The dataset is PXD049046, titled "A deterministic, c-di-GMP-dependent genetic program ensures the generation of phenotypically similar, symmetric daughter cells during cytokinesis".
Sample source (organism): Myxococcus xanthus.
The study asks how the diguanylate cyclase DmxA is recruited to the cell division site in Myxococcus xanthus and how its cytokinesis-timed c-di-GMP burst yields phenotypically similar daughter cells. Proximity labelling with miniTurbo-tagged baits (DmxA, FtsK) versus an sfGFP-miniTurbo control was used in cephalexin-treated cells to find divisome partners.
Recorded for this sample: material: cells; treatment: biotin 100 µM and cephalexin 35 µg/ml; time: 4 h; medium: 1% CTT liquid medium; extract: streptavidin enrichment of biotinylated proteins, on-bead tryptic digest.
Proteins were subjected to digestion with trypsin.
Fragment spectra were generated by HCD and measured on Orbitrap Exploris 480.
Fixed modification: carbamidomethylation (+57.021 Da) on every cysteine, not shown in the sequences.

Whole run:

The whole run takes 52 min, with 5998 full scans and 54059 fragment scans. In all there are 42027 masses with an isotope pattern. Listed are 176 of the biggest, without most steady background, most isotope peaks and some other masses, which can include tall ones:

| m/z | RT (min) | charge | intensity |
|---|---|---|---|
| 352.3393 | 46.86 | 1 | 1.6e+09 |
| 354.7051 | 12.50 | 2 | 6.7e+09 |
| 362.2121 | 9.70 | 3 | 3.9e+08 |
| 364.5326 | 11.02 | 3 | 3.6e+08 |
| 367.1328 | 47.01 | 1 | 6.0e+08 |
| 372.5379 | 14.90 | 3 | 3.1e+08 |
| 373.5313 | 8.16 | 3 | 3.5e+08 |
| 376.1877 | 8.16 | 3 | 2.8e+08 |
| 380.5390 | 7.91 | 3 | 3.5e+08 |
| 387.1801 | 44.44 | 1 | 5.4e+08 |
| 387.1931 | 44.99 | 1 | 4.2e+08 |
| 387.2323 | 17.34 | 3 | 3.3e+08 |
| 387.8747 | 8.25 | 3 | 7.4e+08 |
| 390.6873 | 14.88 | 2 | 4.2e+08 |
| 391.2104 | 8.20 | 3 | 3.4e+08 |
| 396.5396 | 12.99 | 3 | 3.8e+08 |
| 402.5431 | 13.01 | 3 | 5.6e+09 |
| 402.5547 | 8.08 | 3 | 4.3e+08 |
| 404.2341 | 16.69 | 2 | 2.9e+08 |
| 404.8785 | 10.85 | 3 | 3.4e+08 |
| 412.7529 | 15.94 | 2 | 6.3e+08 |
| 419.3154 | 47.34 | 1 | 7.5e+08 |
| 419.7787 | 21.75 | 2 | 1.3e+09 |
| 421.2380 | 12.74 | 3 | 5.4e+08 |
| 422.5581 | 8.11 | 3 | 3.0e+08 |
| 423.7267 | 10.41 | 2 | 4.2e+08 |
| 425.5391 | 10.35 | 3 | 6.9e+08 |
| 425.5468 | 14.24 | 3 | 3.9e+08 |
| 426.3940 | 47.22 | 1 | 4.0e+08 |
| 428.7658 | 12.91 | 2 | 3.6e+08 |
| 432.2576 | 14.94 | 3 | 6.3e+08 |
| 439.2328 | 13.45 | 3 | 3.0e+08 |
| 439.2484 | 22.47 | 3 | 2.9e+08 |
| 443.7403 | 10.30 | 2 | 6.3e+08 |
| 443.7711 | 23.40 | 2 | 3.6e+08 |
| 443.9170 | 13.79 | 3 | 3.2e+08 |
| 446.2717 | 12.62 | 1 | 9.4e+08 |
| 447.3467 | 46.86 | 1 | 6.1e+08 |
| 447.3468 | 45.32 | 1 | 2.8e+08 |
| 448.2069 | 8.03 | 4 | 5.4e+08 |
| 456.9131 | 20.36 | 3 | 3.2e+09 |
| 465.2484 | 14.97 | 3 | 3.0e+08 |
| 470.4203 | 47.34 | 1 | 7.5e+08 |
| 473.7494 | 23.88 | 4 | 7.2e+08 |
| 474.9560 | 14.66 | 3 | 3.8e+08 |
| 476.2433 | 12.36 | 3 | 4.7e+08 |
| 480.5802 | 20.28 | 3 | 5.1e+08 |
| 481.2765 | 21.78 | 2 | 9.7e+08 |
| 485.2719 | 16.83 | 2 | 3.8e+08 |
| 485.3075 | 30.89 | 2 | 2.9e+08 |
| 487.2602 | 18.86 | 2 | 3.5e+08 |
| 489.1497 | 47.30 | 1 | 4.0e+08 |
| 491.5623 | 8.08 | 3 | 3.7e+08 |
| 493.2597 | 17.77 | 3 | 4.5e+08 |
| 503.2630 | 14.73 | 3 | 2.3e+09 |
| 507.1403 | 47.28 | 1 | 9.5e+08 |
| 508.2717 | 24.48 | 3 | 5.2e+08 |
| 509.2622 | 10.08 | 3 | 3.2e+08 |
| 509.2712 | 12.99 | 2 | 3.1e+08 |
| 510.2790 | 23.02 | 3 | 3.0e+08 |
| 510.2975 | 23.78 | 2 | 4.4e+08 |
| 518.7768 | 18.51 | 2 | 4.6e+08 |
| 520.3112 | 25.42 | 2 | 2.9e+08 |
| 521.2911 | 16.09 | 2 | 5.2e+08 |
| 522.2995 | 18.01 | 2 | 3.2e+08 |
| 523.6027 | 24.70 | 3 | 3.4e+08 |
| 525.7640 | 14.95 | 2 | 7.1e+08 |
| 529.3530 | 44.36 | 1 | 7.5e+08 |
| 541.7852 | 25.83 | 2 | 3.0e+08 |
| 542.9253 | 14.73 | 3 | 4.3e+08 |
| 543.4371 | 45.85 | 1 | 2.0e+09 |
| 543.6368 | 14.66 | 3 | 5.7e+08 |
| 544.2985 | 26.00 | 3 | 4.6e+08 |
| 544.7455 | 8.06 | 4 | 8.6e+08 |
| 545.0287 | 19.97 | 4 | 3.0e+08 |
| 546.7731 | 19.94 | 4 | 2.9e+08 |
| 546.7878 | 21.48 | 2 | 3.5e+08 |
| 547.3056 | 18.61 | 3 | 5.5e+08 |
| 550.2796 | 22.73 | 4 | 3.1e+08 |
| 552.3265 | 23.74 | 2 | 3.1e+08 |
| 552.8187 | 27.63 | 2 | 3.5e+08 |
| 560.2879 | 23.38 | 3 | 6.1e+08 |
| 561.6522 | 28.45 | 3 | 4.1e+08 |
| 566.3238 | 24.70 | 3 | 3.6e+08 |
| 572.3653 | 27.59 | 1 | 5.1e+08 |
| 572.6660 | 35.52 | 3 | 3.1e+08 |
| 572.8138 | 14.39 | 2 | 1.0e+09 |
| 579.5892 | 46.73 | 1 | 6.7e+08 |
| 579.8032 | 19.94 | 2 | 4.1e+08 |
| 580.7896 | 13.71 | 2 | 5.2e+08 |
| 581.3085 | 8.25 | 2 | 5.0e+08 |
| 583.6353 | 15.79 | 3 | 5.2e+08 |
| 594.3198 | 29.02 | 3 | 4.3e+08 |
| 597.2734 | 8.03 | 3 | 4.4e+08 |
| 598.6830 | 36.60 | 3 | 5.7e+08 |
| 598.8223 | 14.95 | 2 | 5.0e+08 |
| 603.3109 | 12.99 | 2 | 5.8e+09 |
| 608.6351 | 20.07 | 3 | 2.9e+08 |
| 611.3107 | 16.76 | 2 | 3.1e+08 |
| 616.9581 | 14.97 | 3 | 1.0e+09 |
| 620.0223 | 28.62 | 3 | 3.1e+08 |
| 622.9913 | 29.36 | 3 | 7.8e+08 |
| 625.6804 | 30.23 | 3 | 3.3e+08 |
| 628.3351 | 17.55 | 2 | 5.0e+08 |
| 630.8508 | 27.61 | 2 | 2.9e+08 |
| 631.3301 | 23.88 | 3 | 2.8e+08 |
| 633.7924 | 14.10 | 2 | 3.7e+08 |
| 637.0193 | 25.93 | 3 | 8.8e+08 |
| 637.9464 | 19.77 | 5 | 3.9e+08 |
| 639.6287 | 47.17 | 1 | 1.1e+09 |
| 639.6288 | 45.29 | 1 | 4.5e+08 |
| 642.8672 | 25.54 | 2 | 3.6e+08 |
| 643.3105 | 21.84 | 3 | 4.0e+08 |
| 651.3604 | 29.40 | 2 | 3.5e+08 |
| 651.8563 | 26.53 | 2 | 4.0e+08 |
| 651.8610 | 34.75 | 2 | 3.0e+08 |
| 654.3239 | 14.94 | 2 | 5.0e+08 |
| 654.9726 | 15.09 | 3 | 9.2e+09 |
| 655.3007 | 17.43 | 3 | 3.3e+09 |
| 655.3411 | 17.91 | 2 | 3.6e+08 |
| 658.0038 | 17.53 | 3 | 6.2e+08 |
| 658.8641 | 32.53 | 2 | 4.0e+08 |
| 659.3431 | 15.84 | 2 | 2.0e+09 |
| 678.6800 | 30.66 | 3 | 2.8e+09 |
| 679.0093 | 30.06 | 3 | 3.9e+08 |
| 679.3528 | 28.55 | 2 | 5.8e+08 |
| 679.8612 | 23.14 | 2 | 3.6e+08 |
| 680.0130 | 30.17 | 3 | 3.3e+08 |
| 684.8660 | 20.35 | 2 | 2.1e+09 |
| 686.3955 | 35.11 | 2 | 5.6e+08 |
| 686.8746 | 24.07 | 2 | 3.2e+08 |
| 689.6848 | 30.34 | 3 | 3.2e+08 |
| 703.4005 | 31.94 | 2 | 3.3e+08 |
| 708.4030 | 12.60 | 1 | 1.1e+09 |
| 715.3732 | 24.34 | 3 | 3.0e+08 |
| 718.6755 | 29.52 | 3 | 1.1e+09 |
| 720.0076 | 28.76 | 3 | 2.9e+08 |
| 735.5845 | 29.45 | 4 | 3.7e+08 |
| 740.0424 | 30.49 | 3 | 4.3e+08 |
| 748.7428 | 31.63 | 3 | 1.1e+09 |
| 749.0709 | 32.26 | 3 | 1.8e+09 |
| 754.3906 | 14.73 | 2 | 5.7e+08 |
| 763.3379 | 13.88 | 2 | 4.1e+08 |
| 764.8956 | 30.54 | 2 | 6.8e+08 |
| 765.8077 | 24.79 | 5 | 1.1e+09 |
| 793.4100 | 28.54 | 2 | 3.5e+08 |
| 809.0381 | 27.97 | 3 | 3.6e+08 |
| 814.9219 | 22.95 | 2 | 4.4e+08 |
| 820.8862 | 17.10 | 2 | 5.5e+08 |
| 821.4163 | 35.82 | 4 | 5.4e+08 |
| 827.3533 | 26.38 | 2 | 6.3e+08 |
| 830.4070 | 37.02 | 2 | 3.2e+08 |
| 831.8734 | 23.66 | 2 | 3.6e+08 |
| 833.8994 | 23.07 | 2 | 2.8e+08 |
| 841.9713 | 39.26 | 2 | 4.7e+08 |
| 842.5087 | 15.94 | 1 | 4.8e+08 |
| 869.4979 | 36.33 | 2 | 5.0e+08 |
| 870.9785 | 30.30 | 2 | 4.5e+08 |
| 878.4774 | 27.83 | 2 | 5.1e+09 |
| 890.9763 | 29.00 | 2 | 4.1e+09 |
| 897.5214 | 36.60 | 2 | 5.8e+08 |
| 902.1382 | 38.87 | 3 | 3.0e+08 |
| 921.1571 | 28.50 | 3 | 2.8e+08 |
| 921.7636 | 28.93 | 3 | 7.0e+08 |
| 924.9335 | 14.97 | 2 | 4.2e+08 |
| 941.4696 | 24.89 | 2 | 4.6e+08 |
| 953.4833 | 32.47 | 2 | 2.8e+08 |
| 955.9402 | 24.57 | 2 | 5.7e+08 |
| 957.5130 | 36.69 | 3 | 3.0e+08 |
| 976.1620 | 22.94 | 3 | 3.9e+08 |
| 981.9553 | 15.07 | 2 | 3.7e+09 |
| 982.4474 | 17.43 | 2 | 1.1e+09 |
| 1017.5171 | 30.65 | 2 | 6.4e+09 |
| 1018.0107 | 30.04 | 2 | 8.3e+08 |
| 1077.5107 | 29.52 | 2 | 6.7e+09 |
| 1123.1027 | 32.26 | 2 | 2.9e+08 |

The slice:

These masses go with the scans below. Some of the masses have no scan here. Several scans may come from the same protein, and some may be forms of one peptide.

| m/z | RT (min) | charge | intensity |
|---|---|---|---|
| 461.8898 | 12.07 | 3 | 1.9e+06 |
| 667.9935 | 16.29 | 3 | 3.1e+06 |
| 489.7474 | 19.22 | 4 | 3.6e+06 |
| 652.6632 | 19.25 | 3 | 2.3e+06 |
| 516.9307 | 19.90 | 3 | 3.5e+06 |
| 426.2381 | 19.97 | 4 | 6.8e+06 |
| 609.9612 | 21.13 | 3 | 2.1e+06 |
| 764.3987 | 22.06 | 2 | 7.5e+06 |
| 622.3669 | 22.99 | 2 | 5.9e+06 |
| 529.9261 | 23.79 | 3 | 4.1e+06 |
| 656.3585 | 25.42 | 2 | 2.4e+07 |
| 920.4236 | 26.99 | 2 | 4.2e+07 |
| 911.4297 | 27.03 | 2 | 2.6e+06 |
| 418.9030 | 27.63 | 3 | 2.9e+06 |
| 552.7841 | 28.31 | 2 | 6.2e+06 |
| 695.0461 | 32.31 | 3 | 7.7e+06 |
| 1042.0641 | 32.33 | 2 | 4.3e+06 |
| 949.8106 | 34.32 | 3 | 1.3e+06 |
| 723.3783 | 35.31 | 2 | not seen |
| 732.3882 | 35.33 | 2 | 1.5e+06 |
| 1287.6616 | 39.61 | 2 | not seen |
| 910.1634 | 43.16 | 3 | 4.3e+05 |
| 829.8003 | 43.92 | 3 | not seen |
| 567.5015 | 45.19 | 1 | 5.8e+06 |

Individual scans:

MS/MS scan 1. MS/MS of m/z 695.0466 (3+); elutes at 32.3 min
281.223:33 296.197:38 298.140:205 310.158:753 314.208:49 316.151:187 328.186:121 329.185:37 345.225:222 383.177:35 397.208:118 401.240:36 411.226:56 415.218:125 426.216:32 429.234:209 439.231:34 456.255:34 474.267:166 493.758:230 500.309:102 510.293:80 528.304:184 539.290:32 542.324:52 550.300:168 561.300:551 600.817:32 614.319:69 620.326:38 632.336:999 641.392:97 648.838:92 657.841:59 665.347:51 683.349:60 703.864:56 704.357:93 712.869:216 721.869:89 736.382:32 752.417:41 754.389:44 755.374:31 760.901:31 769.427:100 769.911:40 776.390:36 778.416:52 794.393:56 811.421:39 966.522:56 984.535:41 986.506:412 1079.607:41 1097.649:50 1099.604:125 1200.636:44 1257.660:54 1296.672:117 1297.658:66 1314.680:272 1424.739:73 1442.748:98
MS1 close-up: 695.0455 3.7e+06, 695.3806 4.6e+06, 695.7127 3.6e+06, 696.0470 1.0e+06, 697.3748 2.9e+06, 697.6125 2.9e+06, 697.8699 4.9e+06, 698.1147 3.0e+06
Candidate: LVDSLIQGGTLK[+226.0776]ASELGR, good
Source protein: FtsH ternary system domain-containing protein (BHS09_13975, A0AAE6FZ37)
Assignments: 345.225 -> y3; 474.267 -> y4; 561.300 -> y5; 632.336 -> y6; 986.506 -> y7; 493.758 -> y7++; 1099.604 -> y8; 550.300 -> y8++; 1200.636 -> y9; 600.817 -> y9++; 1257.660 -> y10; 1314.680 -> y11; 657.841 -> y11++; 1442.748 -> y12; 721.869 -> y12++; 778.416 -> y13++; 328.186 -> b3; 415.218 -> b4; 528.304 -> b5; 641.392 -> b6; 984.535 -> b10; 456.255 -> y4-H2O; 614.319 -> y6-H2O; 620.326 -> y10-H2O++; 1296.672 -> y11-H2O; 1297.658 -> y11-NH3; 648.838 -> y11-H2O++; 1424.739 -> y12-H2O; 712.869 -> y12-H2O++; 769.911 -> y13-NH3++; 397.208 -> b4-H2O; 510.293 -> b5-H2O; 752.417 -> b7-NH3; 966.522 -> b10-H2O; 1079.607 -> b11-H2O; 500.309 -> a5; 296.197 -> internal-SLI-H2O; 298.140 -> internal-DSL-H2O; 314.208 -> internal-SLI; 316.151 -> internal-DSL; 426.216 -> internal-K[+226.0776]A; 429.234 -> internal-DSLI

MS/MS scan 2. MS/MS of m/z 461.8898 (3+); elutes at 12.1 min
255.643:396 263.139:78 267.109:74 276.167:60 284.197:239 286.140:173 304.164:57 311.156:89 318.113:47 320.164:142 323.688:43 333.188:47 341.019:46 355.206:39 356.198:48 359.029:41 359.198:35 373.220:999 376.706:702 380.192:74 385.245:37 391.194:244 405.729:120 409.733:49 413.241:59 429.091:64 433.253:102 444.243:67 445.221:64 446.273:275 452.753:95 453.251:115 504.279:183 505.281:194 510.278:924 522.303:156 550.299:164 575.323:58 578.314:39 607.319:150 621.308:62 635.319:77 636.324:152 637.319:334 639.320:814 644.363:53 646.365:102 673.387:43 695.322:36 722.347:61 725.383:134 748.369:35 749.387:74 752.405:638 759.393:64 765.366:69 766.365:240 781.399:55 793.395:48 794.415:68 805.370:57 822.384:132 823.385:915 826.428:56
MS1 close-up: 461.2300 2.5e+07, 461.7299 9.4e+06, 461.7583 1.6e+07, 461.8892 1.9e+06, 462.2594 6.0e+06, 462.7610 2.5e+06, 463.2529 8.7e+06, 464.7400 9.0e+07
Candidate: TAAEMVYGREEK, tentative
Source protein: dihydroneopterin aldolase (HNV28_05780, A0A7Y4IES8), if the peptide is right
Assignments: 781.399 -> y6; 391.194 -> y6++; 805.370 -> b8-H2O
Likely interfering peptide: GLLEHPTR, charge 2, m/z 461.76; its peaks: 276.167 -> y2; 284.197 -> b3; 373.220 -> y3; 413.241 -> b4; 510.278 -> y4; 550.299 -> b5; 639.320 -> y5; 752.405 -> y6

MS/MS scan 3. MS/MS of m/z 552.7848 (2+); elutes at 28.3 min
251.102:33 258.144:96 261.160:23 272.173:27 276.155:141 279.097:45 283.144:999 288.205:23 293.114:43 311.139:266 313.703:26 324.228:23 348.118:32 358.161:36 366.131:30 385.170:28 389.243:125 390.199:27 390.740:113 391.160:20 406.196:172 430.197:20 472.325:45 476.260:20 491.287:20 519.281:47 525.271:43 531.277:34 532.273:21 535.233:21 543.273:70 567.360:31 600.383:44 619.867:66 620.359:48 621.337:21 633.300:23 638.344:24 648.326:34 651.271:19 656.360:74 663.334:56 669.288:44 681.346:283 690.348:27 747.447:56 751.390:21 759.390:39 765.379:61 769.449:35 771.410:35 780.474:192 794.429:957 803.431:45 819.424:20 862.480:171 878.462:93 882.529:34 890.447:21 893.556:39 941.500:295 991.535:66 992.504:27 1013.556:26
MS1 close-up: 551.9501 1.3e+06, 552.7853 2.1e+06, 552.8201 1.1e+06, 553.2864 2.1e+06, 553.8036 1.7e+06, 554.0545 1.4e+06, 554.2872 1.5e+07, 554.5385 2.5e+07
Candidate: YFLEYLEK, firm
Source protein: diguanylate cyclase (BHS09_07540, A0AAE6KR83)
Assignments: 276.155 -> y2; 389.243 -> y3; 681.346 -> y5; 794.429 -> y6; 941.500 -> y7; 311.139 -> b2; 258.144 -> y2-H2O; 663.334 -> y5-H2O; 283.144 -> a2; 261.160 -> internal-FL; 293.114 -> internal-EY; 406.196 -> internal-LEY; 519.281 -> internal-LEYL

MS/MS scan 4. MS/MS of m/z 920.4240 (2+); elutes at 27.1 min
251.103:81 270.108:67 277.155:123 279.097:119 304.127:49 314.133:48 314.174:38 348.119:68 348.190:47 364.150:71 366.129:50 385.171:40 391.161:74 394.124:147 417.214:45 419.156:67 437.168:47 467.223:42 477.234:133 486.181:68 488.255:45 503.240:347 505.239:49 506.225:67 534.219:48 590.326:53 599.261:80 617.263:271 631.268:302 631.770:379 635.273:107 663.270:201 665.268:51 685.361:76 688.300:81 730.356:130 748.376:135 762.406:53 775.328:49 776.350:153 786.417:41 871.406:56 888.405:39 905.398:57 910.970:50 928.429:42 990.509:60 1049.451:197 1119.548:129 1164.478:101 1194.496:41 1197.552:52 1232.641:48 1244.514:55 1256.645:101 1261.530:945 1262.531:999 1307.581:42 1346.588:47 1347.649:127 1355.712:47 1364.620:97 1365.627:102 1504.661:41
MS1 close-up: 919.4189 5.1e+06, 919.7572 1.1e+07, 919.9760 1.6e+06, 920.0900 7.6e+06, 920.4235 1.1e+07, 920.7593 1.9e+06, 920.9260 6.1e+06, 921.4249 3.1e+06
Candidate: DYDVDLEDLSAESVAAK, good
Source protein: Cys-tRNA(Pro)/Cys-tRNA(Cys) deacylase (ybaK, A0A4Y6C845)
Assignments: 762.406 -> y8; 990.509 -> y10; 1119.548 -> y11; 1232.641 -> y12; 1347.649 -> y13; 279.097 -> b2; 394.124 -> b3; 251.103 -> a2; 366.129 -> a3
Likely interfering peptide: IYAELSAPESGYTIPDGSELCPACR, charge 3, m/z 919.42; its peaks: 277.155 -> b2; 348.190 -> b3; 477.234 -> b4; 503.240 -> y4; 663.270 -> y5; 776.350 -> y6; 905.398 -> y7; 1049.451 -> y9; 1164.478 -> y10; 1261.530 -> y11

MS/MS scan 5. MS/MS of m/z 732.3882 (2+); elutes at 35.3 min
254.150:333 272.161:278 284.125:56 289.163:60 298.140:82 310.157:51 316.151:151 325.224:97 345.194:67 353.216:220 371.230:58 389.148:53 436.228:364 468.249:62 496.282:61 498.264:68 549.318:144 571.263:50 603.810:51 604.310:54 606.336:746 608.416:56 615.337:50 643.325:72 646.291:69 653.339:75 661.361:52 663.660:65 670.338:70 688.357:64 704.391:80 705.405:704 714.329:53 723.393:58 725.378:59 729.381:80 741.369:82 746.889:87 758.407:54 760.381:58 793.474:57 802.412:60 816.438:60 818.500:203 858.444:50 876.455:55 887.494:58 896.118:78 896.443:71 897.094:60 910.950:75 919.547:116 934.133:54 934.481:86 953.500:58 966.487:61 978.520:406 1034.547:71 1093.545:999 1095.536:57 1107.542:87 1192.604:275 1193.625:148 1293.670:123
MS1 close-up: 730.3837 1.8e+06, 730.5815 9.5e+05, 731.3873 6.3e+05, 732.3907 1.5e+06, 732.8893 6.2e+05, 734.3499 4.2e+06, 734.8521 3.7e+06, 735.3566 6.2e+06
Candidate: GLTVDCIVGIFNR, firm
Source protein: dihydroneopterin aldolase (HNV28_05780, A0A7Y4IES8)
Assignments: 289.163 -> y2; 436.228 -> y3; 549.318 -> y4; 606.336 -> y5; 705.405 -> y6; 818.500 -> y7; 978.520 -> y8; 1093.545 -> y9; 1192.604 -> y10; 1293.670 -> y11; 272.161 -> b3; 371.230 -> b4; 646.291 -> b6; 858.444 -> b8; 254.150 -> b3-H2O; 353.216 -> b4-H2O; 468.249 -> b5-H2O; 741.369 -> b7-H2O; 723.393 -> precursor-H2O++; 298.140 -> internal-TVD-H2O; 316.151 -> internal-TVD; 389.148 -> internal-DCI

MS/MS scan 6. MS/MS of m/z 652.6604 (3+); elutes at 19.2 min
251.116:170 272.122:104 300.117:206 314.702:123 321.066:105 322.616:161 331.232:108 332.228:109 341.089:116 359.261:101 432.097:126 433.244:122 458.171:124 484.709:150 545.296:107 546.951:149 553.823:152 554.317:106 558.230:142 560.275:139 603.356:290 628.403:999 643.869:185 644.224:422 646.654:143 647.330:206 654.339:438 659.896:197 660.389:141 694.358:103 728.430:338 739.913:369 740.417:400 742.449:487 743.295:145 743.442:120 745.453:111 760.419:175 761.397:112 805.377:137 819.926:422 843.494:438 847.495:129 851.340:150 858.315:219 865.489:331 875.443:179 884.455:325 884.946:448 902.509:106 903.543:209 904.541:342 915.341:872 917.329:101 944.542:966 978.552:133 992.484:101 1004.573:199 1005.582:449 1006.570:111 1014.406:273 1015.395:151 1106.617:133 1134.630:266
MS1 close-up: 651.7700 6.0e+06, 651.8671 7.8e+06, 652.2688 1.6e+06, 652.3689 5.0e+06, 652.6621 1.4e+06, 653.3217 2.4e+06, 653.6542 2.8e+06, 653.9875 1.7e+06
Candidate: STECCLVQIHGPELGKK, firm
Source protein: diguanylate cyclase (BHS09_07540, A0AAE6KR83)
Assignments: 332.228 -> y3; 728.430 -> y7; 865.489 -> y8; 433.244 -> y8++; 1106.617 -> y10; 553.823 -> y10++; 603.356 -> y11++; 659.896 -> y12++; 739.913 -> y13++; 819.926 -> y14++; 546.951 -> y14+++; 884.455 -> y15++; 847.495 -> y8-H2O; 545.296 -> y10-NH3++; 875.443 -> y15-H2O++; 300.117 -> b3-H2O; 646.654 -> precursor-H2O+++; 740.417 -> y13++ iso1
Likely interfering peptide: AHAM[+15.9949]GCVDGVTTNPSLLAK, charge 3, m/z 653.32; its peaks: 331.232 -> y3; 628.403 -> y6; 644.224 -> b6; 742.449 -> y7; 743.295 -> b7; 843.494 -> y8; 915.341 -> b9; 944.542 -> y9

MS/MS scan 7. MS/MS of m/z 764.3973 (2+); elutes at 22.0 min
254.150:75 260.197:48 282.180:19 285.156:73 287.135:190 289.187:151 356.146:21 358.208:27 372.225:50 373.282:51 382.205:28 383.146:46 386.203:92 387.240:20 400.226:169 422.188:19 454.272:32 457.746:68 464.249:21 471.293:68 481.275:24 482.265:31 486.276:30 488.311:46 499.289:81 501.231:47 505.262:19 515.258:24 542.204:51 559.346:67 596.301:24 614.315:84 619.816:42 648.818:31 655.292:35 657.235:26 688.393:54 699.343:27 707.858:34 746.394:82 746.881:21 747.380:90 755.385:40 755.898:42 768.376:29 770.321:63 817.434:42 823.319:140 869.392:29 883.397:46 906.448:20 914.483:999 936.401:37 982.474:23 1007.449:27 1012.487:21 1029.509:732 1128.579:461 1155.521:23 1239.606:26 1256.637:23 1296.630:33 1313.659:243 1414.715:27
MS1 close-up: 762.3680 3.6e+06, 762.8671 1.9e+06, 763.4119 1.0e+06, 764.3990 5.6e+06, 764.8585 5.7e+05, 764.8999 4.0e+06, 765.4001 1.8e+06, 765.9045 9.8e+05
Candidate: LTGQVDPEEADLLK, firm
Source protein: AsgB protein (asgB, Q59590)
Assignments: 260.197 -> y2; 373.282 -> y3; 488.311 -> y4; 559.346 -> y5; 688.393 -> y6; 817.434 -> y7; 914.483 -> y8; 457.746 -> y8++; 1029.509 -> y9; 515.258 -> y9++; 1128.579 -> y10; 1256.637 -> y11; 1313.659 -> y12; 1414.715 -> y13; 707.858 -> y13++; 499.289 -> b5; 614.315 -> b6; 1155.521 -> b11; 1012.487 -> y9-NH3; 1239.606 -> y11-NH3; 619.816 -> y11-H2O++; 1296.630 -> y12-NH3; 648.818 -> y12-NH3++; 699.343 -> y13-NH3++; 254.150 -> b3-H2O; 382.205 -> b4-H2O; 481.275 -> b5-H2O; 482.265 -> b5-NH3; 596.301 -> b6-H2O; 471.293 -> a5; 285.156 -> internal-GQV; 287.135 -> internal-TGQ; 356.146 -> internal-PEE; 386.203 -> internal-TGQV; 655.292 -> internal-PEEADL

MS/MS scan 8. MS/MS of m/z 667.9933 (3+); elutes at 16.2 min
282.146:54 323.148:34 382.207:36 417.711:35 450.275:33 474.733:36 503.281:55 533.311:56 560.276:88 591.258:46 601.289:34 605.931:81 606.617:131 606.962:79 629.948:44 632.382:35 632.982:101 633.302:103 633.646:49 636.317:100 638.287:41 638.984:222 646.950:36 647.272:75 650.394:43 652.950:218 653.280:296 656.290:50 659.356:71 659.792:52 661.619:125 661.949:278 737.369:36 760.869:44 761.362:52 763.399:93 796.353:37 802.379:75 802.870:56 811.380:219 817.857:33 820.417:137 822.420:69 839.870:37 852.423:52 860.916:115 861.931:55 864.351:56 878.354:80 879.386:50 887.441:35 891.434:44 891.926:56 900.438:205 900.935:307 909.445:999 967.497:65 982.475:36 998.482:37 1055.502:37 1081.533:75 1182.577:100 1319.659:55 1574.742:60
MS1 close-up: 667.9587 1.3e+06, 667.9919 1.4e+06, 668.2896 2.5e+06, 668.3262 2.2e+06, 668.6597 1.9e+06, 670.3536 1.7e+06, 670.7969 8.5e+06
Candidate: SPPVTNSHTNFGPYTGTPK, firm
Source protein: Membrane protein (MXAN_6083, Q1CZF5)
Assignments: 503.281 -> y5; 763.399 -> y7; 382.207 -> y7++; 820.417 -> y8; 967.497 -> y9; 1081.533 -> y10; 1319.659 -> y12; 760.869 -> y14++; 811.380 -> y15++; 860.916 -> y16++; 909.445 -> y17++; 638.984 -> y18+++; 282.146 -> b3; 1182.577 -> b11; 802.870 -> y15-NH3++; 900.438 -> y17-H2O++; 900.935 -> y17-NH3++; 802.379 -> b8-H2O

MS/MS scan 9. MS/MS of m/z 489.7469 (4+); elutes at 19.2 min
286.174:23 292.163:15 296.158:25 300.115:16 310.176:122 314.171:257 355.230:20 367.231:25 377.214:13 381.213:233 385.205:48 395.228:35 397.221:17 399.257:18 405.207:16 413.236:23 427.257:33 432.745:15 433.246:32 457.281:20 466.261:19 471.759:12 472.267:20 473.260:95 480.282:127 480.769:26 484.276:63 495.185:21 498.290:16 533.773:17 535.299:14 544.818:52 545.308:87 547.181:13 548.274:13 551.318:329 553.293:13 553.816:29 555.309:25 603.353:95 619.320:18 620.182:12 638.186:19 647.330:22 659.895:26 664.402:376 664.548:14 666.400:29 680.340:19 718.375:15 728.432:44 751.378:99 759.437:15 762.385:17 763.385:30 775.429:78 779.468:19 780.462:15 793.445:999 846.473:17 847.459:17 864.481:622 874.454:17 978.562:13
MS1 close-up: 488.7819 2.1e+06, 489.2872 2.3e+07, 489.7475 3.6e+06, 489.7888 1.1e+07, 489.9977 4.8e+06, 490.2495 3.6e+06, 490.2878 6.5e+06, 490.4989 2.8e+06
The same neutral mass as scan 6, at another charge and at about the same time. The peaks in common include that scan's y7, y8++, y10++, y11++ and y12++.
Candidate: STECCLVQIHGPELGKK, good
Source protein: diguanylate cyclase (BHS09_07540, A0AAE6KR83)
Assignments: 728.432 -> y7; 433.246 -> y8++; 978.562 -> y9; 553.816 -> y10++; 603.353 -> y11++; 659.895 -> y12++; 638.186 -> b5; 544.818 -> y10-H2O++; 545.308 -> y10-NH3++; 300.115 -> b3-H2O; 620.182 -> b5-H2O
Likely interfering peptide: LAELAVAYK, charge 2, m/z 489.29; its peaks: 310.176 -> y2; 314.171 -> b3; 381.213 -> y3; 480.282 -> y4; 498.290 -> b5; 551.318 -> y5; 664.402 -> y6; 793.445 -> y7; 864.481 -> y8

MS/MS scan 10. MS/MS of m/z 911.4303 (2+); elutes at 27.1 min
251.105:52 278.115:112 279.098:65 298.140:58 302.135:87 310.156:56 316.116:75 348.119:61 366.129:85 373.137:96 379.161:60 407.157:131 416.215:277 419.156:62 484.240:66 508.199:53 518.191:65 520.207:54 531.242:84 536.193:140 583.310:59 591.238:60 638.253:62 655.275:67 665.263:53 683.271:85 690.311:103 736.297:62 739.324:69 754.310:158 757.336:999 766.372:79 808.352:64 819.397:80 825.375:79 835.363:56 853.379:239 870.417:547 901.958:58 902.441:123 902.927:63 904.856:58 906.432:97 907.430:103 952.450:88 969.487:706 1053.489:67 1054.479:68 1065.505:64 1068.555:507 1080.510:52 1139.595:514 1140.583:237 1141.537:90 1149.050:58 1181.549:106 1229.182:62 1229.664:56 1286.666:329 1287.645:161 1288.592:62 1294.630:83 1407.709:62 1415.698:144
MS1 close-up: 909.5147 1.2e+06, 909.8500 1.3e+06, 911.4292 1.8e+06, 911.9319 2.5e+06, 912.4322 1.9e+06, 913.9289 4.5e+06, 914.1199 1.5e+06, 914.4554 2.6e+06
Candidate: YGGEEFAVVLPEDGPDK, firm
Source protein: diguanylate cyclase (BHS09_07540, A0AAE6KR83)
Assignments: 416.215 -> y4; 531.242 -> y5; 757.336 -> y7; 870.417 -> y8; 969.487 -> y9; 1068.555 -> y10; 1139.595 -> y11; 1286.666 -> y12; 1415.698 -> y13; 278.115 -> b3; 407.157 -> b4; 536.193 -> b5; 683.271 -> b6; 754.310 -> b7; 853.379 -> b8; 952.450 -> b9; 1065.505 -> b10; 739.324 -> y7-H2O; 518.191 -> b5-H2O; 665.263 -> b6-H2O; 736.297 -> b7-H2O; 835.363 -> b8-H2O; 379.161 -> a4; 655.275 -> a6; 825.375 -> a8; 902.441 -> precursor-H2O++; 902.927 -> precursor-NH3++; 316.116 -> internal-GEE; 373.137 -> internal-GGEE

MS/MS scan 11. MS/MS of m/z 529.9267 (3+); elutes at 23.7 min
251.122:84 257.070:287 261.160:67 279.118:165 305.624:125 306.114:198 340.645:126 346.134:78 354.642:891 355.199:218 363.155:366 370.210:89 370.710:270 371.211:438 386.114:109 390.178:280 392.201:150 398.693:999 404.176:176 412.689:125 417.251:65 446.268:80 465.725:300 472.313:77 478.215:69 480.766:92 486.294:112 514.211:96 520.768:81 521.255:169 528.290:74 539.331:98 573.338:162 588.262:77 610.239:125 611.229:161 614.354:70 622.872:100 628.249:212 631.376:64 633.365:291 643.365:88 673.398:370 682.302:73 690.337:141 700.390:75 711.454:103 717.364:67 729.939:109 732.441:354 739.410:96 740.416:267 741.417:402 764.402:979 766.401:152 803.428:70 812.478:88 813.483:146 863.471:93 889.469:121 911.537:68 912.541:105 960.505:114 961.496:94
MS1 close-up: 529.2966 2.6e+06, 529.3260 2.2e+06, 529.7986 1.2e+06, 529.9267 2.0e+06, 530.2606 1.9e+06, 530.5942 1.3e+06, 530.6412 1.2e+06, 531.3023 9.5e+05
Candidate: GNDEVQAALDEASLR, tentative
Source protein: Adventurous gliding motility protein R (aglR, Q84FB8), if the peptide is right
Assignments: 446.268 -> y4; 690.337 -> y6; 803.428 -> y7

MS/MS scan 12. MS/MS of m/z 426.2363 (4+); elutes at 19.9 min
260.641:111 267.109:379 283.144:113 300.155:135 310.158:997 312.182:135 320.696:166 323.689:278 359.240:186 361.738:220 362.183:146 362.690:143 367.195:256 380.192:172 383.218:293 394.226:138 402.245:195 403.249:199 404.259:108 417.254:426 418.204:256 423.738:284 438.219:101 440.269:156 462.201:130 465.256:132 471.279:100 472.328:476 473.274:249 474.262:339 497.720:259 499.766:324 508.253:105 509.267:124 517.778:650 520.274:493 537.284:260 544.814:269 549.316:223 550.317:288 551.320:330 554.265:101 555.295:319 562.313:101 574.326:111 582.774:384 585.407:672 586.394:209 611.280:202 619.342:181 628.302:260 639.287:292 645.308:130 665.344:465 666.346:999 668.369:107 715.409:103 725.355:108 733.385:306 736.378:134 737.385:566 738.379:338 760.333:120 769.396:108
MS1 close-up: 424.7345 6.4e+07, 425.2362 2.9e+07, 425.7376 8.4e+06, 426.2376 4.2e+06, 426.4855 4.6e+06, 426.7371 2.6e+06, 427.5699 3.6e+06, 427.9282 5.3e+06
Candidate: VTK[+226.0776]ISTLNVHAHR, good
Source protein: diguanylate cyclase (BHS09_07540, A0AAE6KR83)
Assignments: 312.182 -> y2; 383.218 -> y3; 520.274 -> y4; 260.641 -> y4++; 619.342 -> y5; 733.385 -> y6; 367.195 -> y6++; 423.738 -> y7++; 474.262 -> y8++; 517.778 -> y9++; 574.326 -> y10++; 555.295 -> b3; 465.256 -> y8-H2O++; 509.267 -> y9-NH3++; 537.284 -> b3-H2O; 738.379 -> b5-NH3

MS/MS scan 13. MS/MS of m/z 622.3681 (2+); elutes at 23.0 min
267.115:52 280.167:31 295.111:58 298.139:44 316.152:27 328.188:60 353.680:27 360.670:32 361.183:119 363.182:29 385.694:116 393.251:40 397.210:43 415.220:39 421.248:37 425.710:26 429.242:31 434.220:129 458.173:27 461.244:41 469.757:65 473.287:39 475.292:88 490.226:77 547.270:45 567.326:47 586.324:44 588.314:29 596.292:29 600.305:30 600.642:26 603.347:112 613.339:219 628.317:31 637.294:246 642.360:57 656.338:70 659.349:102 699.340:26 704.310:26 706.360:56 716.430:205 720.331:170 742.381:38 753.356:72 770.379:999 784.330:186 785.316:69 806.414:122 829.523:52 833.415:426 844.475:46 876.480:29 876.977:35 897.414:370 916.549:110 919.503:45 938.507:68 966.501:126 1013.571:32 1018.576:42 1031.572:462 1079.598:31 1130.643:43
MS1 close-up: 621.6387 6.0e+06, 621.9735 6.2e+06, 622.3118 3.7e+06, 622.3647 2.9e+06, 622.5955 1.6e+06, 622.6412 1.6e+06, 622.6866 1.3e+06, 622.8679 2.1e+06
Compared with scan 1, the neutral mass is about 839.40 Da lighter. Recurring here: that scan's b3 and b4. Shifted by that mass: scan 1's y11 to 475.292 (y5 here), y12 to 603.347 (y6 here).
Candidate: LVDSLIQGGTLK, firm
Source protein: FtsH ternary system domain-containing protein (BHS09_13975, A0AAE6FZ37)
Assignments: 475.292 -> y5; 603.347 -> y6; 716.430 -> y7; 829.523 -> y8; 916.549 -> y9; 1031.572 -> y10; 1130.643 -> y11; 328.188 -> b3; 415.220 -> b4; 586.324 -> y6-NH3; 1013.571 -> y10-H2O; 397.210 -> b4-H2O; 1079.598 -> b11-H2O; 298.139 -> internal-DSL-H2O; 316.152 -> internal-DSL

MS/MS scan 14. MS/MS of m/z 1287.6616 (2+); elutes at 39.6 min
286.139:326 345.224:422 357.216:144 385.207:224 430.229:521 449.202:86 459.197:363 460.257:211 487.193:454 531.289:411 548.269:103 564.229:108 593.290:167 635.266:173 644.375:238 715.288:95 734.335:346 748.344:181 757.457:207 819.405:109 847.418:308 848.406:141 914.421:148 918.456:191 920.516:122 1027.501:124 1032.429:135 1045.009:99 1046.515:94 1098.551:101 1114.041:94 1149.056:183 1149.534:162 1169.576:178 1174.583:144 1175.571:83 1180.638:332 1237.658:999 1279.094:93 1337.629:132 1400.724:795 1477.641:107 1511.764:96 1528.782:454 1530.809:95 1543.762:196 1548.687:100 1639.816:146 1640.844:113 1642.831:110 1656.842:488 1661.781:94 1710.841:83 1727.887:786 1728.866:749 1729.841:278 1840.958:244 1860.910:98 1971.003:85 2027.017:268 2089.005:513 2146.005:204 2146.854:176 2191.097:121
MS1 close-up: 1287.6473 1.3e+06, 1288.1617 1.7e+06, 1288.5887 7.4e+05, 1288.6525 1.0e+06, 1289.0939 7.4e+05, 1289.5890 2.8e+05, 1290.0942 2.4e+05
Candidate: no reliable match
Some peaks fit a peptide that may have been co-isolated: AVDVYGEIAQQYGPYYLIADIGR, charge 2, m/z 1287.65; its peaks: 286.139 -> b3; 345.224 -> y3; 385.207 -> b4; 531.289 -> y5; 548.269 -> b5; 644.375 -> y6; 734.335 -> b7; 757.457 -> y7; 847.418 -> b8; 918.456 -> b9; 920.516 -> y8; 1046.515 -> b10; 1180.638 -> y10; 1237.658 -> y11; 1337.629 -> b12; 1400.724 -> y12; 1528.782 -> y13; 1656.842 -> y14; 1840.958 -> y16; 2027.017 -> y18

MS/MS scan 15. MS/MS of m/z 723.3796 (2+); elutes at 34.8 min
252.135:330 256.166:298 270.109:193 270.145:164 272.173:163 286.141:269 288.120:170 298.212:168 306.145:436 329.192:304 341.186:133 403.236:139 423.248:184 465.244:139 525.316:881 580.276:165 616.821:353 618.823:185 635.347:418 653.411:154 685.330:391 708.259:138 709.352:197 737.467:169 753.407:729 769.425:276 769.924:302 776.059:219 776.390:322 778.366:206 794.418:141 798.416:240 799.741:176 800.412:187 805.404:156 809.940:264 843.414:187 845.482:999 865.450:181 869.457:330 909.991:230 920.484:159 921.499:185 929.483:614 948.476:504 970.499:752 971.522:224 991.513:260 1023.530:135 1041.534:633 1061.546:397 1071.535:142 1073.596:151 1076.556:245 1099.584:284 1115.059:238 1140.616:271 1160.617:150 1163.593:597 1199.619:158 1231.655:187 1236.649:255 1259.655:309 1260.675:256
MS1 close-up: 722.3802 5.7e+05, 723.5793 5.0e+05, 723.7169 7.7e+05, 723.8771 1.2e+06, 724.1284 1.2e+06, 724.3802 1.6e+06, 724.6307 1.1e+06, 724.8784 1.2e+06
Candidate: AAYVATAIAEYFR, good
Source protein: Type 3 secretion system ATPase (sctN, A0A4Y6BPI2)
Assignments: 685.330 -> y5; 798.416 -> y6; 869.457 -> y7; 970.499 -> y8; 1041.534 -> y9; 1140.616 -> y10; 306.145 -> b3; 1023.530 -> y9-H2O
Likely interfering peptide: LAAIFPNPFGIER, charge 2, m/z 722.90; its peaks: 256.166 -> b3; 929.483 -> y8; 1076.556 -> y9; 1260.675 -> y11

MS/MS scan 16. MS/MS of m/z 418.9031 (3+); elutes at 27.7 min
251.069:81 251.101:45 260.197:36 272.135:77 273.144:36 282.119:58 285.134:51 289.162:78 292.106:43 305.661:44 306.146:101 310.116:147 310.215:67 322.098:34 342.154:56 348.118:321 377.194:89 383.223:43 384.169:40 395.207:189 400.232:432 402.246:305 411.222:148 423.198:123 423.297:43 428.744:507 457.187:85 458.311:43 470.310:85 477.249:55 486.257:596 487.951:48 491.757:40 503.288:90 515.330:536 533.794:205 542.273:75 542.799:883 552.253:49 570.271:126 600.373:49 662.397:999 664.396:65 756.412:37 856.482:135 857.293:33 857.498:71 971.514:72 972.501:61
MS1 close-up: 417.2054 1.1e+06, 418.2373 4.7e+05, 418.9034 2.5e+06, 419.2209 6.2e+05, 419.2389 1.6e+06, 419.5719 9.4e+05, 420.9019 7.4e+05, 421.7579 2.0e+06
Candidate: GILDGHFILNR, firm
Source protein: Type 3 secretion system ATPase (sctN, A0A4Y6BPI2)
Assignments: 289.162 -> y2; 402.246 -> y3; 515.330 -> y4; 662.397 -> y5; 400.232 -> y6++; 856.482 -> y7; 428.744 -> y7++; 971.514 -> y8; 486.257 -> y8++; 542.799 -> y9++; 272.135 -> y2-NH3; 477.249 -> y8-H2O++; 533.794 -> y9-H2O++; 285.134 -> internal-HF; 310.116 -> internal-DGH; 342.154 -> internal-GHF; 423.198 -> internal-LDGH; 457.187 -> internal-DGHF

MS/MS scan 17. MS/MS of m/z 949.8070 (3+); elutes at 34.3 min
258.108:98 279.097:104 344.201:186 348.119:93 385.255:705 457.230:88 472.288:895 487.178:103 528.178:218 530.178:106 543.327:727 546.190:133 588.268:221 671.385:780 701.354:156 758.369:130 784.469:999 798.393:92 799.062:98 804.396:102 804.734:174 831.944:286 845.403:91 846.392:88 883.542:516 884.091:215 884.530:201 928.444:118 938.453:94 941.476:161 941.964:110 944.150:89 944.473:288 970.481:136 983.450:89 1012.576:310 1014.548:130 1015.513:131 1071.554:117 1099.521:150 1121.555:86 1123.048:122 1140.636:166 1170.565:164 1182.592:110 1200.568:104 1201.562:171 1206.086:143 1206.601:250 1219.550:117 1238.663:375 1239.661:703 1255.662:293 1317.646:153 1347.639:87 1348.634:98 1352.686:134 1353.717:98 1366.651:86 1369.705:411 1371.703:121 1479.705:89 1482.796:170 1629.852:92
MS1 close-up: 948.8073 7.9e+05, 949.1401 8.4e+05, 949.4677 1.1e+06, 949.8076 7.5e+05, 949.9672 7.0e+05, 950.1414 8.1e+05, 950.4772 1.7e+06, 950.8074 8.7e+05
Candidate: MLVEDLGSTNGTFLNDQEVLQASPLR, firm
Source protein: diguanylate cyclase (BHS09_07540, A0AAE6KR83)
Assignments: 385.255 -> y3; 472.288 -> y4; 543.327 -> y5; 671.385 -> y6; 784.469 -> y7; 883.542 -> y8; 1012.576 -> y9; 1140.636 -> y10; 1255.662 -> y11; 1369.705 -> y12; 1482.796 -> y13; 1629.852 -> y14; 344.201 -> b3; 588.268 -> b5; 701.354 -> b6; 758.369 -> b7; 845.403 -> b8; 1352.686 -> y12-NH3; 928.444 -> b9-H2O; 1099.521 -> b11-H2O; 1200.568 -> b12-H2O; 1347.639 -> b13-H2O; 944.150 -> precursor-NH3+++; 258.108 -> internal-QE; 457.230 -> internal-LVED; 487.178 -> internal-NDQE; 1348.634 -> b13-H2O iso1

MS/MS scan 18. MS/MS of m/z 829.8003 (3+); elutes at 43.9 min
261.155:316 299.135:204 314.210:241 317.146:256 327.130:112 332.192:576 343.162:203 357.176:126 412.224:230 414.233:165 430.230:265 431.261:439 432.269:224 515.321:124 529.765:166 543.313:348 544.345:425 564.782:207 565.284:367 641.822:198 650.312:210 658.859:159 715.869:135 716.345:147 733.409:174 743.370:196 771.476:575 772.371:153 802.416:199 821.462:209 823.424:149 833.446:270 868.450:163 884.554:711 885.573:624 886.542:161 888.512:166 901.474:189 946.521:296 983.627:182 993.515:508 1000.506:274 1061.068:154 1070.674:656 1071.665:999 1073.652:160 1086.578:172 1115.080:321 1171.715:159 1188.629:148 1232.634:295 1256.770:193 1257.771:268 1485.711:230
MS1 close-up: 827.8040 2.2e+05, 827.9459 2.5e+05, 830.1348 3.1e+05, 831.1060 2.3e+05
Candidate: TQSLINDINETSVSVLNLIVANK picked at isotope +2, fair; alternatively TQSLINDIN[+0.9840]ETSVSVLNLIVANK picked at isotope +1, speculative
Source protein: Adventurous gliding motility protein R (aglR, Q84FB8)
Assignments under the best match: 261.155 -> y2; 332.192 -> y3; 431.261 -> y4; 544.345 -> y5; 771.476 -> y7; 884.554 -> y8; 983.627 -> y9; 1256.770 -> y12; 317.146 -> b3; 430.230 -> b4; 543.313 -> b5; 414.233 -> y4-NH3; 299.135 -> b3-H2O; 412.224 -> b4-H2O; 868.450 -> b8-NH3; 1485.711 -> b14-NH3; 515.321 -> a5; 343.162 -> internal-IND; 357.176 -> internal-INE; 1257.771 -> y12 iso1

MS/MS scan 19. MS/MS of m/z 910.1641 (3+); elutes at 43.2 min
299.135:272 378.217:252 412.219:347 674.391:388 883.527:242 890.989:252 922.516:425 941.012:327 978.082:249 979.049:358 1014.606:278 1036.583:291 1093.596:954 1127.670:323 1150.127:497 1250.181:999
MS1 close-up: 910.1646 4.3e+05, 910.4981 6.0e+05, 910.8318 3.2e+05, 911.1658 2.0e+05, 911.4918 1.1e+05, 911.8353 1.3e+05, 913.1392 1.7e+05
Candidate: TQSLINDINETSVSVLNLIVANKDK, good
Source protein: Adventurous gliding motility protein R (aglR, Q84FB8)
Assignments: 674.391 -> y6; 1014.606 -> y9; 1127.670 -> y10; 922.516 -> y17++; 979.049 -> y18++; 1036.583 -> y19++; 1093.596 -> y20++; 1150.127 -> y21++; 1250.181 -> y23++; 883.527 -> y8-NH3; 299.135 -> b3-H2O; 412.219 -> b4-H2O

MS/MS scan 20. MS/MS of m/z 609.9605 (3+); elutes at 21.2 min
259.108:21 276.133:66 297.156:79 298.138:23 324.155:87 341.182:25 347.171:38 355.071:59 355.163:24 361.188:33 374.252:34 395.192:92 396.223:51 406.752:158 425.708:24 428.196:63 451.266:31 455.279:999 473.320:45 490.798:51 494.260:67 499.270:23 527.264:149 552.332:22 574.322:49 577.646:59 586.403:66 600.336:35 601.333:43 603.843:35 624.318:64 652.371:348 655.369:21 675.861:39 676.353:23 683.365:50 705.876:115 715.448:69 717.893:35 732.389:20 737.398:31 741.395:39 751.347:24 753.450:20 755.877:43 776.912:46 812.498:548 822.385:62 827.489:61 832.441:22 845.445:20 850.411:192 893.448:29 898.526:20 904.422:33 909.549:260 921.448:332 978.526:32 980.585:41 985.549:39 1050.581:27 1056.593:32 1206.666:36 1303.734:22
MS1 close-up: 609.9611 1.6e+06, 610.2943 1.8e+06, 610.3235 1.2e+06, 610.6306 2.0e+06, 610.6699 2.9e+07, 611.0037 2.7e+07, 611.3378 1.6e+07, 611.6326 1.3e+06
Compared with scan 6, the neutral mass is about 128.10 Da lighter. Moved by the same mass, divided by the ion's charge: scan 6's y7 to 600.336 (y6 here), y8 to 737.398 (y7 here), y10 to 978.526 (y9 here), y13++ to 675.861 (y12++ here), y14++ to 755.877 (y13++ here).
Candidate: STECCLVQIHGPELGK, good
Source protein: diguanylate cyclase (BHS09_07540, A0AAE6KR83)
Assignments: 600.336 -> y6; 737.398 -> y7; 978.526 -> y9; 675.861 -> y12++; 755.877 -> y13++
Likely interfering peptide: VPAQMPPEAPPELVAKR, charge 3, m/z 610.67; its peaks: 374.252 -> y3; 396.223 -> b4; 473.320 -> y4; 527.264 -> b5; 586.403 -> y5; 624.318 -> b6; 715.448 -> y6; 812.498 -> y7; 850.411 -> b8; 909.549 -> y8; 921.448 -> b9; 980.585 -> y9; 1303.734 -> y12

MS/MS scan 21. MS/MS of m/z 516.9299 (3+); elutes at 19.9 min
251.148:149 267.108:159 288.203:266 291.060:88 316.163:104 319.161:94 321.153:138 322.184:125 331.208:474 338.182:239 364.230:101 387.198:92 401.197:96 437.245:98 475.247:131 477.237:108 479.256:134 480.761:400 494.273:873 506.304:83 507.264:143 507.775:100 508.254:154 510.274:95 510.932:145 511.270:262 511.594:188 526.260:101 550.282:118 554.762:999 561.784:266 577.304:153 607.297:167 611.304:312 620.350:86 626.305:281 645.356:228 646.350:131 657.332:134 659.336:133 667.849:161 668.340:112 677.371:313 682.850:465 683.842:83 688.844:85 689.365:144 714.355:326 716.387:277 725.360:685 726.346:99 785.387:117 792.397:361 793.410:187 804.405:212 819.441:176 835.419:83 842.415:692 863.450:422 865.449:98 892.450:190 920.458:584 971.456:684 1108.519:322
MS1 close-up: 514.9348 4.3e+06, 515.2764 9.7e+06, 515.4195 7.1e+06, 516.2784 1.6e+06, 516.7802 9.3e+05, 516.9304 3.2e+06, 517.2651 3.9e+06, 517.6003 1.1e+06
Candidate: VDIIHEGAGYGVYR, firm
Source protein: dihydroneopterin aldolase (HNV28_05780, A0A7Y4IES8)
Assignments: 338.182 -> y2; 437.245 -> y3; 494.273 -> y4; 657.332 -> y5; 714.355 -> y6; 785.387 -> y7; 842.415 -> y8; 971.456 -> y9; 1108.519 -> y10; 554.762 -> y10++; 611.304 -> y11++; 667.849 -> y12++; 725.360 -> y13++; 835.419 -> b8; 892.450 -> b9; 321.153 -> y2-NH3; 659.336 -> y12-NH3++; 689.365 -> b6-H2O; 510.932 -> precursor-H2O+++; 251.148 -> internal-IH; 267.108 -> internal-HE; 511.270 -> precursor-H2O+++ iso1

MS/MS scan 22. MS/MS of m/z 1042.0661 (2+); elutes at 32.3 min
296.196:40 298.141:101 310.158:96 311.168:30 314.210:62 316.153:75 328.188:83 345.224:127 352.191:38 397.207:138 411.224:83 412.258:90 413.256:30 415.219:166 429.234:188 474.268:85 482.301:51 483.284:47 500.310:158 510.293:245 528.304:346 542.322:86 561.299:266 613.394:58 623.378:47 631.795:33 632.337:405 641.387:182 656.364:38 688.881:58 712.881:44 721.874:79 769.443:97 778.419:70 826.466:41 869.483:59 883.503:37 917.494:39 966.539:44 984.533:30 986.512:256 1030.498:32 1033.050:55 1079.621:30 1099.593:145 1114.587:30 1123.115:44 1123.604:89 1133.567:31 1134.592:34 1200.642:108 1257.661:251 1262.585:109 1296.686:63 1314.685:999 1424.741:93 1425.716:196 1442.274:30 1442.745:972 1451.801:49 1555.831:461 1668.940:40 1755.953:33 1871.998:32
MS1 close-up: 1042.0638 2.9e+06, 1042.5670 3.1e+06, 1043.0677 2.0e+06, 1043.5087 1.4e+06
Same neutral mass as scan 1, at another charge and at about the same time. The peaks in common include scan 1's y7, y8, y9, y10, y11, y12, y12++ and y13++.
Candidate: LVDSLIQGGTLK[+226.0776]ASELGR, good
Source protein: FtsH ternary system domain-containing protein (BHS09_13975, A0AAE6FZ37)
Assignments: 345.224 -> y3; 474.268 -> y4; 561.299 -> y5; 632.337 -> y6; 986.512 -> y7; 1099.593 -> y8; 1200.642 -> y9; 1257.661 -> y10; 1314.685 -> y11; 1442.745 -> y12; 721.874 -> y12++; 1555.831 -> y13; 778.419 -> y13++; 1755.953 -> y15; 328.188 -> b3; 415.219 -> b4; 528.304 -> b5; 641.387 -> b6; 769.443 -> b7; 826.466 -> b8; 984.533 -> b10; 1451.801 -> b12; 1296.686 -> y11-H2O; 1424.741 -> y12-H2O; 1425.716 -> y12-NH3; 397.207 -> b4-H2O; 510.293 -> b5-H2O; 623.378 -> b6-H2O; 1079.621 -> b11-H2O; 917.494 -> b16-H2O++; 500.310 -> a5; 613.394 -> a6; 1033.050 -> precursor-H2O++; 296.196 -> internal-SLI-H2O; 298.141 -> internal-DSL-H2O; 314.210 -> internal-SLI; 316.153 -> internal-DSL; 412.258 -> internal-LIQG; 429.234 -> internal-DSLI

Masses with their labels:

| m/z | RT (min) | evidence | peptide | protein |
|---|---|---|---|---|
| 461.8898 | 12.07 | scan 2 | TAAEMVYGREEK (uncertain) | dihydroneopterin aldolase (A0A7Y4IES8), if the peptide is right |
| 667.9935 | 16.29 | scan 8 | SPPVTNSHTNFGPYTGTPK | Membrane protein (Q1CZF5) |
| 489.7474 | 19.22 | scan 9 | STECCLVQIHGPELGKK | diguanylate cyclase (A0AAE6KR83) |
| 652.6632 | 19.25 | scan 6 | STECCLVQIHGPELGKK | diguanylate cyclase (A0AAE6KR83) |
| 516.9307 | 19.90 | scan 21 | VDIIHEGAGYGVYR | dihydroneopterin aldolase (A0A7Y4IES8) |
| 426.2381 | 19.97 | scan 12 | VTK[+226.0776]ISTLNVHAHR | diguanylate cyclase (A0AAE6KR83) |
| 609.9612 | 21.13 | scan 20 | STECCLVQIHGPELGK | diguanylate cyclase (A0AAE6KR83) |
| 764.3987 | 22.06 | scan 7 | LTGQVDPEEADLLK | asgB |
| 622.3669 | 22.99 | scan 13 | LVDSLIQGGTLK | FtsH ternary system domain-containing protein (A0AAE6FZ37) |
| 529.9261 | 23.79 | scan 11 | GNDEVQAALDEASLR (uncertain) | aglR, if the peptide is right |
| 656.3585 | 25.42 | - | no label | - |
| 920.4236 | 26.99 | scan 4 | DYDVDLEDLSAESVAAK | ybaK |
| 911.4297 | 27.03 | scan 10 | YGGEEFAVVLPEDGPDK | diguanylate cyclase (A0AAE6KR83) |
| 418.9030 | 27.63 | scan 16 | GILDGHFILNR | sctN |
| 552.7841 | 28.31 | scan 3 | YFLEYLEK | diguanylate cyclase (A0AAE6KR83) |
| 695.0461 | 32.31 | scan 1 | LVDSLIQGGTLK[+226.0776]ASELGR | FtsH ternary system domain-containing protein (A0AAE6FZ37) |
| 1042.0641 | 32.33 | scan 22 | LVDSLIQGGTLK[+226.0776]ASELGR | FtsH ternary system domain-containing protein (A0AAE6FZ37) |
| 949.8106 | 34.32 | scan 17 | MLVEDLGSTNGTFLNDQEVLQASPLR | diguanylate cyclase (A0AAE6KR83) |
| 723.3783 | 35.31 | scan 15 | AAYVATAIAEYFR | sctN |
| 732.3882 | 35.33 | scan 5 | GLTVDCIVGIFNR | dihydroneopterin aldolase (A0A7Y4IES8) |
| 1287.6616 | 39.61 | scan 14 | no label | - |
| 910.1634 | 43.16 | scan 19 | TQSLINDINETSVSVLNLIVANKDK | aglR |
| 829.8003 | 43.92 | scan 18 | TQSLINDINETSVSVLNLIVANK picked at isotope +2 (uncertain) | aglR |
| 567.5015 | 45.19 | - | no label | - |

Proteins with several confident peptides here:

- Scans 1, 13 and 22: 2 peptides of FtsH ternary system domain-containing protein (BHS09_13975, A0AAE6FZ37). These scans cover residues 41-58 of its 88 residues.
- Scans 3, 6, 9, 10, 12, 17 and 20: 6 peptides of diguanylate cyclase (BHS09_07540, A0AAE6KR83). These scans cover residues 8-37, 76-101, 146-153 and 211-227 of its 293 residues.
- Scans 5 and 21: 2 peptides of dihydroneopterin aldolase (HNV28_05780, A0A7Y4IES8). These scans cover residues 27-39 and 157-170 of its 279 residues. Scan 2 may belong here too.
- Scans 15 and 16: 2 peptides of Type 3 secretion system ATPase (sctN, A0A4Y6BPI2). These scans cover residues 233-245 and 327-337 of its 437 residues.
- Scans 18 and 19: 2 peptides of Adventurous gliding motility protein R (aglR, Q84FB8). These scans cover residues 207-231 of its 245 residues. Scan 11 may belong here too.